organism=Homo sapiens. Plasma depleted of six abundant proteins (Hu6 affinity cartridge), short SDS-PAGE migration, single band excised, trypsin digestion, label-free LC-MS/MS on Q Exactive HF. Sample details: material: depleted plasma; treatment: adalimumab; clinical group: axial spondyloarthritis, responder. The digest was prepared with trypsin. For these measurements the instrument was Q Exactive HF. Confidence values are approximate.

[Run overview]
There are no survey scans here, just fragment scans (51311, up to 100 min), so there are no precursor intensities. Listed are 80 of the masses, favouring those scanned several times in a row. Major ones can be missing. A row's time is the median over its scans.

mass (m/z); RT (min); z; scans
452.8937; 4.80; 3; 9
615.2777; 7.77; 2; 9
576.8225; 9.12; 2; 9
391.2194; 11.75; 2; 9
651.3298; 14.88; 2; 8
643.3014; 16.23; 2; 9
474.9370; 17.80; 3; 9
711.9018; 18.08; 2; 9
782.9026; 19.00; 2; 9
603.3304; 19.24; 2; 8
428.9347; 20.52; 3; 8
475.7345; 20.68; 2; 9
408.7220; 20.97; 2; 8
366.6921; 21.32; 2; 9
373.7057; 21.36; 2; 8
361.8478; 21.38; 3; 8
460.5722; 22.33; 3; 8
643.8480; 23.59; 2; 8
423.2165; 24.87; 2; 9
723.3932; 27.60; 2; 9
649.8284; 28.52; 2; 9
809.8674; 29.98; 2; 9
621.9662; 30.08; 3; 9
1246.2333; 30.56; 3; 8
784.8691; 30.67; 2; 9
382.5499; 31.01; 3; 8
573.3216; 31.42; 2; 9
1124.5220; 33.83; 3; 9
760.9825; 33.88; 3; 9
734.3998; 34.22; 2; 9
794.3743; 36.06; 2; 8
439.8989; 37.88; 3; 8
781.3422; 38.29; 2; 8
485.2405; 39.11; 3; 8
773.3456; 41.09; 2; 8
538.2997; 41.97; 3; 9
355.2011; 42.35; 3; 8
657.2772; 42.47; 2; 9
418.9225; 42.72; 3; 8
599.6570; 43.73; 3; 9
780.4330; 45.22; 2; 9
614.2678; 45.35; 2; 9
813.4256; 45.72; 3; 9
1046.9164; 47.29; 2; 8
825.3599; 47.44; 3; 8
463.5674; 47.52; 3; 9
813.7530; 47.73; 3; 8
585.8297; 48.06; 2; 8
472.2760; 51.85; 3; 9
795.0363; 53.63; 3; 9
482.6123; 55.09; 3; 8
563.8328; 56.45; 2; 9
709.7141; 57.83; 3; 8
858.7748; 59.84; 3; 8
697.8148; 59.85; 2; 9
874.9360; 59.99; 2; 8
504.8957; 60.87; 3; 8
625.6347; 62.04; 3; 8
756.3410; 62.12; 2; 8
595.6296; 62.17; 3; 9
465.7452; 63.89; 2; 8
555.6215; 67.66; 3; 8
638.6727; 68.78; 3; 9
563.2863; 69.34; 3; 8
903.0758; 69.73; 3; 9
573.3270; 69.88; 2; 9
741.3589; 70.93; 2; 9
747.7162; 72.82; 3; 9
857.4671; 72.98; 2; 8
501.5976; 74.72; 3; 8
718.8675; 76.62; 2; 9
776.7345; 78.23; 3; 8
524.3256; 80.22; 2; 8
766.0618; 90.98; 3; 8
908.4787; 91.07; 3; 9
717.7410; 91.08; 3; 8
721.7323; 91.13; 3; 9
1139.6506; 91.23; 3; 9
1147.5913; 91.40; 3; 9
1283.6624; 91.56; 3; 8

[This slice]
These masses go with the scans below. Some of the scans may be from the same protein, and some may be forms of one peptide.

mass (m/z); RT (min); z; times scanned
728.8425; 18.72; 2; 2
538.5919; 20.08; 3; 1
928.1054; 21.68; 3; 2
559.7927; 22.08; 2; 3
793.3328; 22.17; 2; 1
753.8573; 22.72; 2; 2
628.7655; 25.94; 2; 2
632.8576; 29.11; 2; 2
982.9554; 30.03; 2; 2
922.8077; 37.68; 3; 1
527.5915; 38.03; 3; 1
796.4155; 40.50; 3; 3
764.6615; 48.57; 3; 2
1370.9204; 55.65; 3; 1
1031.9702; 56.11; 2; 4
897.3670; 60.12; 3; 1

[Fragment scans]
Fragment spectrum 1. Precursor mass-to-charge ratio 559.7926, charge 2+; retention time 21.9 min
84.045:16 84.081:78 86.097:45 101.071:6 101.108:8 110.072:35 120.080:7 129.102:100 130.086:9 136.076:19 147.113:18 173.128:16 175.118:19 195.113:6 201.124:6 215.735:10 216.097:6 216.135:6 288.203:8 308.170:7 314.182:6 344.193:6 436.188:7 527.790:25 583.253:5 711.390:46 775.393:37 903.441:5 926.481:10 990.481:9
Ion assignments:
ion	m/z
y1+	175.118
y6+	775.393
y7+	903.441
y8+	990.481
b2+	216.135
b3+	344.193
y6-CH4SO+	711.390
y8-CH4SO+	926.481
a1+	101.108
prec-CH4SO++	527.790
immonium Q-NH3	84.045
immonium K-NH3	84.081
immonium L/I	86.097
immonium Q	101.071
Candidates: {"KSQPM(ox)GLWR": "55%", "KSQPMGLW(ox)R": "20%"}
Same sequence; the site is what is uncertain.
Protein: Zinc-alpha-2-glycoprotein (AZGP1, P25311), if the peptide is right

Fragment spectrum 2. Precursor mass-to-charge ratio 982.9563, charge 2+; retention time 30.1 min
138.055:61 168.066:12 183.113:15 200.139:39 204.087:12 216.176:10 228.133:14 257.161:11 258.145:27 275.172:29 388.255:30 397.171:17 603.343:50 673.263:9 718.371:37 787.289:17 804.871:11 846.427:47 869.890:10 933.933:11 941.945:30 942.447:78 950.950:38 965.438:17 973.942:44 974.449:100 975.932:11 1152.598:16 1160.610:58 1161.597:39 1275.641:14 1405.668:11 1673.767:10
Ion assignments:
ion	m/z
y2+	275.172
y3+	388.255
y5+	603.343
y6+	718.371
y7+	846.427
y9+	1160.610
y10+	1275.641
y13++	804.871
b2+	228.133
y2-H2O+	257.161
y2-NH3+	258.145
y14-CH4SO+	1673.767
b4-NH3+	397.171
b6-NH3+	673.263
b7-H2O+	787.289
a2+	200.139
prec-CH4SO++	950.950
prec-H2O++	973.942
prec-NH3++	974.449
Candidates: {"QVEGM(ox)EDWKQDSQLQK": "99%"}
Protein: Zinc-alpha-2-glycoprotein (AZGP1, P25311)

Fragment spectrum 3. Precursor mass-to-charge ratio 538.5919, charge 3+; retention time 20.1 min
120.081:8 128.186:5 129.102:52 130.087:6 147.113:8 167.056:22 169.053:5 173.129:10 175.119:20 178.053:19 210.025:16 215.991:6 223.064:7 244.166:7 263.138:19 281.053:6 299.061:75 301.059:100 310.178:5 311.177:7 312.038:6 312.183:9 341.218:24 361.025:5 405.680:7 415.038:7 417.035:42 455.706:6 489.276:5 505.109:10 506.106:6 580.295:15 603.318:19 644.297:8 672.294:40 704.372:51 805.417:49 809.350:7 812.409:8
Ion assignments: -
Candidates: unassigned

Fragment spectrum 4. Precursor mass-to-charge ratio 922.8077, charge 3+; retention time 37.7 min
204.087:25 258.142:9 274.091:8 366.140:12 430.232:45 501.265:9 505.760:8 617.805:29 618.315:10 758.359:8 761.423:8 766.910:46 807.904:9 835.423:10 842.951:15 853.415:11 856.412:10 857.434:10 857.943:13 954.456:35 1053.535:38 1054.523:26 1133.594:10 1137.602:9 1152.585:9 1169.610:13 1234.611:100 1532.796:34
Ion assignments:
ion	m/z
y4+	430.232
y5+	501.265
y8+	853.415
y9+	954.456
y10+	1053.535
y11+	1152.585
y15+	1532.796
y15++	766.910
b7+	835.423
b10+	1234.611
b10++	617.805
b14++	807.904
b15++	857.434
b20++	1133.594
y2-H2O+	258.142
b15++ isotope	857.943
Candidates: {"YSKN(deam)ILDRQDPPSVVVTSHQAPGEK": "55%", "YSKNILDRQ(deam)DPPSVVVTSHQAPGEK": "20%"}
Same sequence; the site is what is uncertain.
Protein: Zinc-alpha-2-glycoprotein (AZGP1, P25311), if the peptide is right

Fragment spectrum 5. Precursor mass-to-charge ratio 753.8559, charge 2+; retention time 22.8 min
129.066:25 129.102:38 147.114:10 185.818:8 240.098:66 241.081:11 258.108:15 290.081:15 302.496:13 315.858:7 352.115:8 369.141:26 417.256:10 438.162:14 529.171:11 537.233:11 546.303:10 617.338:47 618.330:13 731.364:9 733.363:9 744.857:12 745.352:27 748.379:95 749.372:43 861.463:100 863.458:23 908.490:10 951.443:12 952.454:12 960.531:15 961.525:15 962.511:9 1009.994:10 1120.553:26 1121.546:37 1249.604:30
Ion assignments:
ion	m/z
y1+	147.114
y3+	417.256
y4+	546.303
y5+	617.338
y6+	748.379
y7+	861.463
y8+	960.531
y9+	1120.553
y10+	1249.604
b2+	258.108
y1-H2O+	129.102
b2-H2O+	240.098
b2-NH3+	241.081
b3-H2O+	369.141
b4-H2O+	529.171
prec-H2O++	744.857
prec-NH3++	745.352
internal-Q(deam)C(cam)	290.081
Candidates: {"EQQ(deam)C(cam)VIMAENRK": "90%"}
Protein: Plasminogen (PLG, P00747) (or a close relative)

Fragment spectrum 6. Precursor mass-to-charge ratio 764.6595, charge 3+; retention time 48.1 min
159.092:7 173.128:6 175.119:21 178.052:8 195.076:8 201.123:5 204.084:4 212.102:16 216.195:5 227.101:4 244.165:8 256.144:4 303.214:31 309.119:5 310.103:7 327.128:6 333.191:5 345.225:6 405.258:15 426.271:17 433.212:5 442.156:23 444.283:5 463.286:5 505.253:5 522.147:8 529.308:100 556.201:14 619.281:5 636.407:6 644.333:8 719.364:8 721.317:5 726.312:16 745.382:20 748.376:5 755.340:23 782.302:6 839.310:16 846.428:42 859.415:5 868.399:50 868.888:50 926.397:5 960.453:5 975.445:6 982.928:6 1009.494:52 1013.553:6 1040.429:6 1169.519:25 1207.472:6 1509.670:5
Ion assignments:
ion	m/z
y1+	175.119
y2+	303.214
y4+	529.308
y5+	644.333
y6+	745.382
y7+	846.428
y8+	1009.494
y8++	505.253
y9+	1169.519
y12+	1509.670
y12++	755.340
y14++	868.399
y16++	982.928
y17++	1040.429
y18+++	726.312
b2+	212.102
b3+	327.128
b5+	556.201
b7+	782.302
b8+	839.310
b2-NH3+	195.076
b3-H2O+	309.119
b3-NH3+	310.103
internal-PQ(deam)	227.101
internal-PDND	442.156
immonium W	159.092
Candidates: {"NPDNDPQ(deam)GPWC(cam)YTTDPEKR isolated at M+1": "90%"}
Protein: Plasminogen (PLG, P00747)

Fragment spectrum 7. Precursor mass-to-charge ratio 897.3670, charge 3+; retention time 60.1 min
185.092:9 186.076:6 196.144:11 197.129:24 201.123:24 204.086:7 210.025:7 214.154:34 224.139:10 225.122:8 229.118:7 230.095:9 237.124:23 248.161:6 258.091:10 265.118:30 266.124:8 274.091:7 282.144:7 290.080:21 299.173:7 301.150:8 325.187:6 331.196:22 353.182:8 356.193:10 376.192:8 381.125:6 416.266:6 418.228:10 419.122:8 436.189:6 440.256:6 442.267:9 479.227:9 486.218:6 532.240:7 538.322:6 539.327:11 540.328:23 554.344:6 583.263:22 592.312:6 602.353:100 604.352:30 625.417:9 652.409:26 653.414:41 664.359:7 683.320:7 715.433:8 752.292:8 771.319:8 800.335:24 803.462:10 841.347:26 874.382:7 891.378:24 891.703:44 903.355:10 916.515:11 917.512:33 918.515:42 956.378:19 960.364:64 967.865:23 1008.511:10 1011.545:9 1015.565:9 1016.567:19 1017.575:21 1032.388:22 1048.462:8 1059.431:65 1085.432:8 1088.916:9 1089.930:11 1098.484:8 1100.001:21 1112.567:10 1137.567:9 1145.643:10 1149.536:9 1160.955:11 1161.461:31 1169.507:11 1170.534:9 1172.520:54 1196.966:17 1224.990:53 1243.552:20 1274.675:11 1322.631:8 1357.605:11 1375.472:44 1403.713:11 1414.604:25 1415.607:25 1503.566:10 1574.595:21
Ion assignments: -
Candidates: unassigned

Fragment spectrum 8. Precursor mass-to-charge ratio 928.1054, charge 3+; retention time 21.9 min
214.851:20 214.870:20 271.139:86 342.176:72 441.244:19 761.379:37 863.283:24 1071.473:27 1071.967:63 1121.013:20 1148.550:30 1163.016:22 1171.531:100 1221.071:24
Ion assignments:
ion	m/z
y6+	761.379
y10+	1148.550
y18++	1071.473
y19++	1121.013
y20++	1171.531
y21++	1221.071
b3+	271.139
b4+	342.176
b5+	441.244
y20-NH3++	1163.016
y18++ isotope	1071.967
Candidates: {"GNVAVTVSGHTC(cam)QHWSAQTPHTHNR": "90%"}
Protein: Plasminogen (PLG, P00747)

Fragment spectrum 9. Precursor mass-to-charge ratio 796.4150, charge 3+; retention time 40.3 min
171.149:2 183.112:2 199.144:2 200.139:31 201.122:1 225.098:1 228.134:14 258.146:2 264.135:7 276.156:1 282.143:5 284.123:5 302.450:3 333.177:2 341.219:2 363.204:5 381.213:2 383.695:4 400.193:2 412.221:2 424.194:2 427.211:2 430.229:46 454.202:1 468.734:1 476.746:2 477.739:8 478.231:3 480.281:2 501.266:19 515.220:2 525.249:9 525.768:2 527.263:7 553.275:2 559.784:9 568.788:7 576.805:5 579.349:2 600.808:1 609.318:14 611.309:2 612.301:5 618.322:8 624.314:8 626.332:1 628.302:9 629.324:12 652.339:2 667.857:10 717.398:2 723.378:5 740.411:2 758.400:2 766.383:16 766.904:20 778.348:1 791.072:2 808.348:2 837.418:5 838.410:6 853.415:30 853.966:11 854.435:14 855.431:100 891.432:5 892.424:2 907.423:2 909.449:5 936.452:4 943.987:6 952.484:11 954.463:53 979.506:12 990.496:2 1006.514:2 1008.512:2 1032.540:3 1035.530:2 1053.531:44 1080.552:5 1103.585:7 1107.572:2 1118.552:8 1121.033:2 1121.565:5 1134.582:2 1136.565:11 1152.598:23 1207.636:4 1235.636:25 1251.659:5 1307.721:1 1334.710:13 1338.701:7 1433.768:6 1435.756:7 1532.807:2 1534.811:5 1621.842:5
Ion assignments:
ion	m/z
y2+	276.156
y3+	333.177
y4+	430.229
y5+	501.266
y6+	629.324
y7+	766.383
y7++	383.695
y8+	853.415
y8++	427.211
y9+	954.463
y9++	477.739
y10+	1053.531
y11+	1152.598
y11++	576.805
y12+	1251.659
y12++	626.332
y13+	1338.701
y14+	1435.756
y15+	1532.807
y15++	766.904
y20++	1080.552
b2+	228.134
b3+	341.219
b6+	740.411
b7+	855.431
b8+	952.484
b8++	476.746
b10+	1136.565
b10++	568.788
b11+	1235.636
b11++	618.322
b12+	1334.710
b12++	667.857
b13+	1433.768
b14+	1534.811
b15+	1621.842
b17++	943.987
b18++	979.506
y2-H2O+	258.146
y4-H2O+	412.221
y6-H2O+	611.309
y6-NH3+	612.301
y9-H2O+	936.452
y9-H2O++	468.734
y10-H2O+	1035.530
y11-H2O+	1134.582
y15-NH3++	758.400
b6-NH3+	723.378
b7-H2O+	837.418
b7-NH3+	838.410
b10-H2O+	1118.552
b10-H2O++	559.784
b11-H2O++	609.318
a2+	200.139
a11+	1207.636
internal-VV-CO	171.149
internal-VT-H2O	183.112
internal-VV	199.144
internal-VT	201.122
internal-SH	225.098
internal-PPS-H2O	264.135
internal-PPS	282.143
internal-PGE	284.123
internal-PPSV	381.213
internal-DRQ	400.193
internal-SHQA	424.194
internal-TSHQ	454.202
internal-PPSVV	480.281
internal-DRQD	515.220
internal-PPSVVV	579.349
Candidates: {"NILDRQDPPSVVVTSHQAPGEK": "99%"}
Protein: Zinc-alpha-2-glycoprotein (AZGP1, P25311)

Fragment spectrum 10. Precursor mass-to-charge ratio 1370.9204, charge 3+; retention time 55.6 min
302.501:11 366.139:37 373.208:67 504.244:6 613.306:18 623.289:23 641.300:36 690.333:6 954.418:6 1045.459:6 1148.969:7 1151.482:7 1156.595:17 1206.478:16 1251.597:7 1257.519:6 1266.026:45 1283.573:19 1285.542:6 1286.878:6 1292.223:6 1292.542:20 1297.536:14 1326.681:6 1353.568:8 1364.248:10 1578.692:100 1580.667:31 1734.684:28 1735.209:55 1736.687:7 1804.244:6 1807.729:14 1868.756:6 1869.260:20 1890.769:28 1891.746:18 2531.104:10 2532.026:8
Ion assignments:
ion	m/z
y3+	373.208
y6+	690.333
y11+	1353.568
y13+	1578.692
y15+	1807.729
y29++	1734.684
b5+	504.244
b6+	641.300
b9+	954.418
b18++	1045.459
b20++	1151.482
b22++	1266.026
b32++	1868.756
b6-H2O+	623.289
b22-NH3++	1257.519
a6+	613.306
prec-H2O+++	1364.248
b32++ isotope	1869.260
Candidates: {"FSPATHPSEGLEENYC(cam)RNPDNDPQGPWC(cam)YTTDPEK isolated at M+2": "75%"}
Protein: Plasminogen (PLG, P00747), if the peptide is right

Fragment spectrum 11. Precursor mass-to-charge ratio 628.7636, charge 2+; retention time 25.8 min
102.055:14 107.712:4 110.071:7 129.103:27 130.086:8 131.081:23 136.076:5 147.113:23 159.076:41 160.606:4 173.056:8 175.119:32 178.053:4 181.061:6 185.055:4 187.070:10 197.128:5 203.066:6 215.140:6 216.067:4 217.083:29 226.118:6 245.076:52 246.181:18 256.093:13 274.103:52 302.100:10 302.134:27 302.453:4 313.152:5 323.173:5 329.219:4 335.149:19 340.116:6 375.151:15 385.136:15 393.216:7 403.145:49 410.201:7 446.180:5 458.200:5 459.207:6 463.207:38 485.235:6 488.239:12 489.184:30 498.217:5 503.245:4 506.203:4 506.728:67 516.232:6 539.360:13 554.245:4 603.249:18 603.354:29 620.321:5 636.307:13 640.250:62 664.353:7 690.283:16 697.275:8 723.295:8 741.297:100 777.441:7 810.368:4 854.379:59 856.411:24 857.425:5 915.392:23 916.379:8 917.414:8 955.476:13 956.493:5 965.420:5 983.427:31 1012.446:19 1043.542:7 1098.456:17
Ion assignments:
ion	m/z
y1+	175.119
y2+	335.149
y3+	498.217
y5+	741.297
y6+	854.379
y7+	983.427
b2+	217.083
b3+	274.103
b4+	403.145
b5+	516.232
y5-H2O+	723.295
y7-H2O+	965.420
b3-H2O+	256.093
b4-H2O+	385.136
a4+	375.151
immonium E	102.055
immonium Y	136.076
Candidates: {"SEGELENYC(cam)R": "60%", "SEGLEENYC(cam)R": "15%"}
Two adjacent residues could be the other way round.

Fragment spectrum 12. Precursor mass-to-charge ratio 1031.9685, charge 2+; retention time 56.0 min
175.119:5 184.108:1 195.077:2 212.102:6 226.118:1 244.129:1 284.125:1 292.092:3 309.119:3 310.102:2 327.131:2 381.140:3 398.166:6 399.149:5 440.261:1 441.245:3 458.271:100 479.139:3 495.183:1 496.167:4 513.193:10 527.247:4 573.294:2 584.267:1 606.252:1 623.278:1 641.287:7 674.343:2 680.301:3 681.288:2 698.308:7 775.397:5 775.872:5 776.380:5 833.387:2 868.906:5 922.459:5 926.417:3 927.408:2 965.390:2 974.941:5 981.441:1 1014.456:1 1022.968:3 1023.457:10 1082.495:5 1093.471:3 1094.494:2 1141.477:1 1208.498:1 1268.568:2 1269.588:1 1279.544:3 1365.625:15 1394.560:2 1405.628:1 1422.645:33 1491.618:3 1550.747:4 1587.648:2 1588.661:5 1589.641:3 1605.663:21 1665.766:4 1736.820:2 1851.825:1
Ion assignments:
ion	m/z
y1+	175.119
y4+	458.271
y5+	573.294
y6+	674.343
y7+	775.397
y8+	922.459
y9+	1082.495
y10+	1268.568
y11+	1365.625
y12+	1422.645
y13+	1550.747
y13++	775.872
y14+	1665.766
y14++	833.387
y15++	868.906
y16+	1851.825
y16++	926.417
y17++	974.941
b2+	212.102
b3+	327.131
b4+	398.166
b5+	513.193
b6+	641.287
b7+	698.308
b9+	981.441
b10+	1141.477
b14+	1605.663
y4-H2O+	440.261
y4-NH3+	441.245
y12-NH3+	1405.628
b2-NH3+	195.077
b3-H2O+	309.119
b3-NH3+	310.102
b4-NH3+	381.140
b5-H2O+	495.183
b5-NH3+	496.167
b6-H2O+	623.278
b7-H2O+	680.301
b7-NH3+	681.288
b14-H2O+	1587.648
a2+	184.108
prec-H2O++	1022.968
prec-NH3++	1023.457
internal-DK	244.129
internal-PDA	284.125
internal-PDAD	399.149
internal-PDADK	527.247
internal-PDADKG	584.267
y13++ isotope	776.380
Candidates: {"NPDADKGPWC(cam)FTTDPSVR": "99%"}
Protein: Plasminogen (PLG, P00747)

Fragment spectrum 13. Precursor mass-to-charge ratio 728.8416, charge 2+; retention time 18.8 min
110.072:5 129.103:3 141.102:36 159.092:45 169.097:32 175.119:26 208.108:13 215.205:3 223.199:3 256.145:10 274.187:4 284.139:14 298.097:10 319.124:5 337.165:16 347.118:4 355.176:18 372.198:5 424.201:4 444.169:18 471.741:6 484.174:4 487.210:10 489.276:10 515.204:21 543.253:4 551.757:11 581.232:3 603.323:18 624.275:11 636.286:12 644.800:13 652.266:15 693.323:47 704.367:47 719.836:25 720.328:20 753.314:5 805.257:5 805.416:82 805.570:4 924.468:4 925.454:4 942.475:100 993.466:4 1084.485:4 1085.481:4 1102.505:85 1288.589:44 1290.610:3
Ion assignments:
ion	m/z
y1+	175.119
y2+	274.187
y4+	489.276
y5+	603.323
y6+	704.367
y7+	805.416
y8+	942.475
y8++	471.741
y9+	1102.505
y9++	551.757
y10+	1288.589
y10++	644.800
y11++	693.323
b2+	169.097
b3+	355.176
b4+	515.204
b5+	652.266
b6+	753.314
y8-H2O+	924.468
y8-NH3+	925.454
y9-H2O+	1084.485
y9-NH3+	1085.481
y10-NH3++	636.286
b3-H2O+	337.165
a2+	141.102
a4+	487.210
a5+	624.275
prec-H2O++	719.836
prec-NH3++	720.328
internal-PW-CO	256.145
internal-PW	284.139
internal-C(cam)H	298.097
internal-WC(cam)-CO	319.124
internal-WC(cam)	347.118
internal-PWC(cam)	444.169
internal-WC(cam)H	484.174
internal-PWC(cam)H	581.232
immonium H	110.072
immonium W	159.092
Candidates: {"APWC(cam)HTTNSQVR": "99%"}
Protein: Plasminogen (PLG, P00747)

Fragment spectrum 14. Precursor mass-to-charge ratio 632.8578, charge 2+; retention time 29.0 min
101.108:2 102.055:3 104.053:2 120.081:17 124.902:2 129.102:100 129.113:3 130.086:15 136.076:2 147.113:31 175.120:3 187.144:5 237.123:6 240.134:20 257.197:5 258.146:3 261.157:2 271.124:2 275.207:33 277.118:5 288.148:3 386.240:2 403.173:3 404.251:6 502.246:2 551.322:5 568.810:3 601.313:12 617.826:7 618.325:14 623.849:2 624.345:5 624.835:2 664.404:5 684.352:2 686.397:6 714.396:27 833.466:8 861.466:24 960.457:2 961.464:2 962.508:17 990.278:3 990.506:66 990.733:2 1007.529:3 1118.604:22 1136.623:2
Ion assignments:
ion	m/z
y1+	147.113
y2+	275.207
y3+	404.251
y4+	551.322
y5+	664.404
b2+	288.148
b3+	403.173
b4+	502.246
b5+	601.313
b6+	714.396
b7+	861.466
b8+	990.506
b9+	1118.604
y1-H2O+	129.102
y1-NH3+	130.086
y2-H2O+	257.197
y3-H2O+	386.240
b2-NH3+	271.124
a6+	686.397
a7+	833.466
a8+	962.508
prec-H2O++	623.849
prec-NH3++	624.345
internal-EK-H2O	240.134
internal-EK	258.146
internal-FE	277.118
immonium K	101.108
immonium E	102.055
immonium M	104.053
immonium F	120.081
immonium R	129.113
Candidates: {"MRDVVLFEKK": "99%"}
Protein: Plasminogen (PLG, P00747)

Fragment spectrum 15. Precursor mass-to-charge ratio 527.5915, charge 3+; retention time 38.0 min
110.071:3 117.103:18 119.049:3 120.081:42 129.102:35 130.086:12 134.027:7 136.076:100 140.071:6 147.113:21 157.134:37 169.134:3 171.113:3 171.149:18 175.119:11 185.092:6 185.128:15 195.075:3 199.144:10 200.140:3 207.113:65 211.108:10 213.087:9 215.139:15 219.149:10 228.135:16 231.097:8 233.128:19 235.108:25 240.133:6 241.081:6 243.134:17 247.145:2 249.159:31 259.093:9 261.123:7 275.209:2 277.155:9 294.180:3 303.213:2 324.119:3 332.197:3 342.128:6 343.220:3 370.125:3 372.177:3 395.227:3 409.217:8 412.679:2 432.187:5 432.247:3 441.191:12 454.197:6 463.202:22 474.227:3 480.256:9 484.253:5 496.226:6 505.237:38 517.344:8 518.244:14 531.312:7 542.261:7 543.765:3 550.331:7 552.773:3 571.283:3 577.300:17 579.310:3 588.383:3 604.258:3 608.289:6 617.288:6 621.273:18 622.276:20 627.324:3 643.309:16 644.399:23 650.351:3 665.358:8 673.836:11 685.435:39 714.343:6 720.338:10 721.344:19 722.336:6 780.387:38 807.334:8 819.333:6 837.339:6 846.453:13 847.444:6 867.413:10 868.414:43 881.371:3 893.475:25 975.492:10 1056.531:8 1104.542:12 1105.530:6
Ion assignments: -
Candidates: no reliable match

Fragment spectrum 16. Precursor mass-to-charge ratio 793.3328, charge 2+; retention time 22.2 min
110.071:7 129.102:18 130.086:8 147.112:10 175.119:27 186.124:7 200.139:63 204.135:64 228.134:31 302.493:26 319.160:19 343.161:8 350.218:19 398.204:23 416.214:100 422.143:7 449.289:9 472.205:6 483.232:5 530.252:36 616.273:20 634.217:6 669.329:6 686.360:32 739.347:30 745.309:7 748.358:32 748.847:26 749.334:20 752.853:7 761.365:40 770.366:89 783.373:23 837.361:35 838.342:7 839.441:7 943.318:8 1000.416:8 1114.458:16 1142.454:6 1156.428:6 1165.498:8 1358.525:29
Ion assignments:
ion	m/z
y1+	147.112
y2+	204.135
y3+	319.160
y4+	416.214
y5+	530.252
y6+	686.360
y7+	837.361
y8+	1000.416
y9+	1114.458
y11+	1358.525
b2+	228.134
b3+	343.161
b4+	472.205
y1-H2O+	129.102
y1-NH3+	130.086
y2-H2O+	186.124
y4-H2O+	398.204
y6-NH3+	669.329
a2+	200.139
internal-C(triox)RN	422.143
internal-RNPD	483.232
Candidates: {"NLDENYC(triox)RNPDGK": "90%"}
Protein: Plasminogen (PLG, P00747)

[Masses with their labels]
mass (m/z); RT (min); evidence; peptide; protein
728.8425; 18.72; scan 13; APWC(cam)HTTNSQVR; PLG
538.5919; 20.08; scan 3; no label; -
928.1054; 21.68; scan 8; GNVAVTVSGHTC(cam)QHWSAQTPHTHNR; PLG
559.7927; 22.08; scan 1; KSQPM(ox)GLWR (uncertain); AZGP1, if the peptide is right
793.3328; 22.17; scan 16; NLDENYC(triox)RNPDGK; PLG
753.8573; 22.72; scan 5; EQQ(deam)C(cam)VIMAENRK; PLG (or a close relative)
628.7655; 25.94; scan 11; SEGELENYC(cam)R (uncertain); -
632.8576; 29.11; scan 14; MRDVVLFEKK; PLG
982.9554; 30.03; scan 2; QVEGM(ox)EDWKQDSQLQK; AZGP1
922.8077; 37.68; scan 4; YSKN(deam)ILDRQDPPSVVVTSHQAPGEK (uncertain); AZGP1, if the peptide is right
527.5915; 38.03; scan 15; no label; -
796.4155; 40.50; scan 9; NILDRQDPPSVVVTSHQAPGEK; AZGP1
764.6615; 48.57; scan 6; NPDNDPQ(deam)GPWC(cam)YTTDPEKR isolated at M+1; PLG
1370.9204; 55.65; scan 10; FSPATHPSEGLEENYC(cam)RNPDNDPQGPWC(cam)YTTDPEK isolated at M+2 (uncertain); PLG, if the peptide is right
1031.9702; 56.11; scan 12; NPDADKGPWC(cam)FTTDPSVR; PLG
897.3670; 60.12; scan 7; no label; -

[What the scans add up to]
- Scans 2 and 9: 2 peptides of Zinc-alpha-2-glycoprotein (AZGP1, P25311). These scans cover residues 76-91 and 199-220 of its 298 residues. Scans 1 and 4 may belong here too.
- Scans 5, 6, 8, 12, 13, 14 and 16: 7 peptides of Plasminogen (PLG, P00747). These scans cover residues 70-81, 88-97, 154-172, 285-309, 318-330, 332-343 and 428-445 of its 810 residues. 1 of the peptides could also come from a close relative. Scan 10 may belong here too.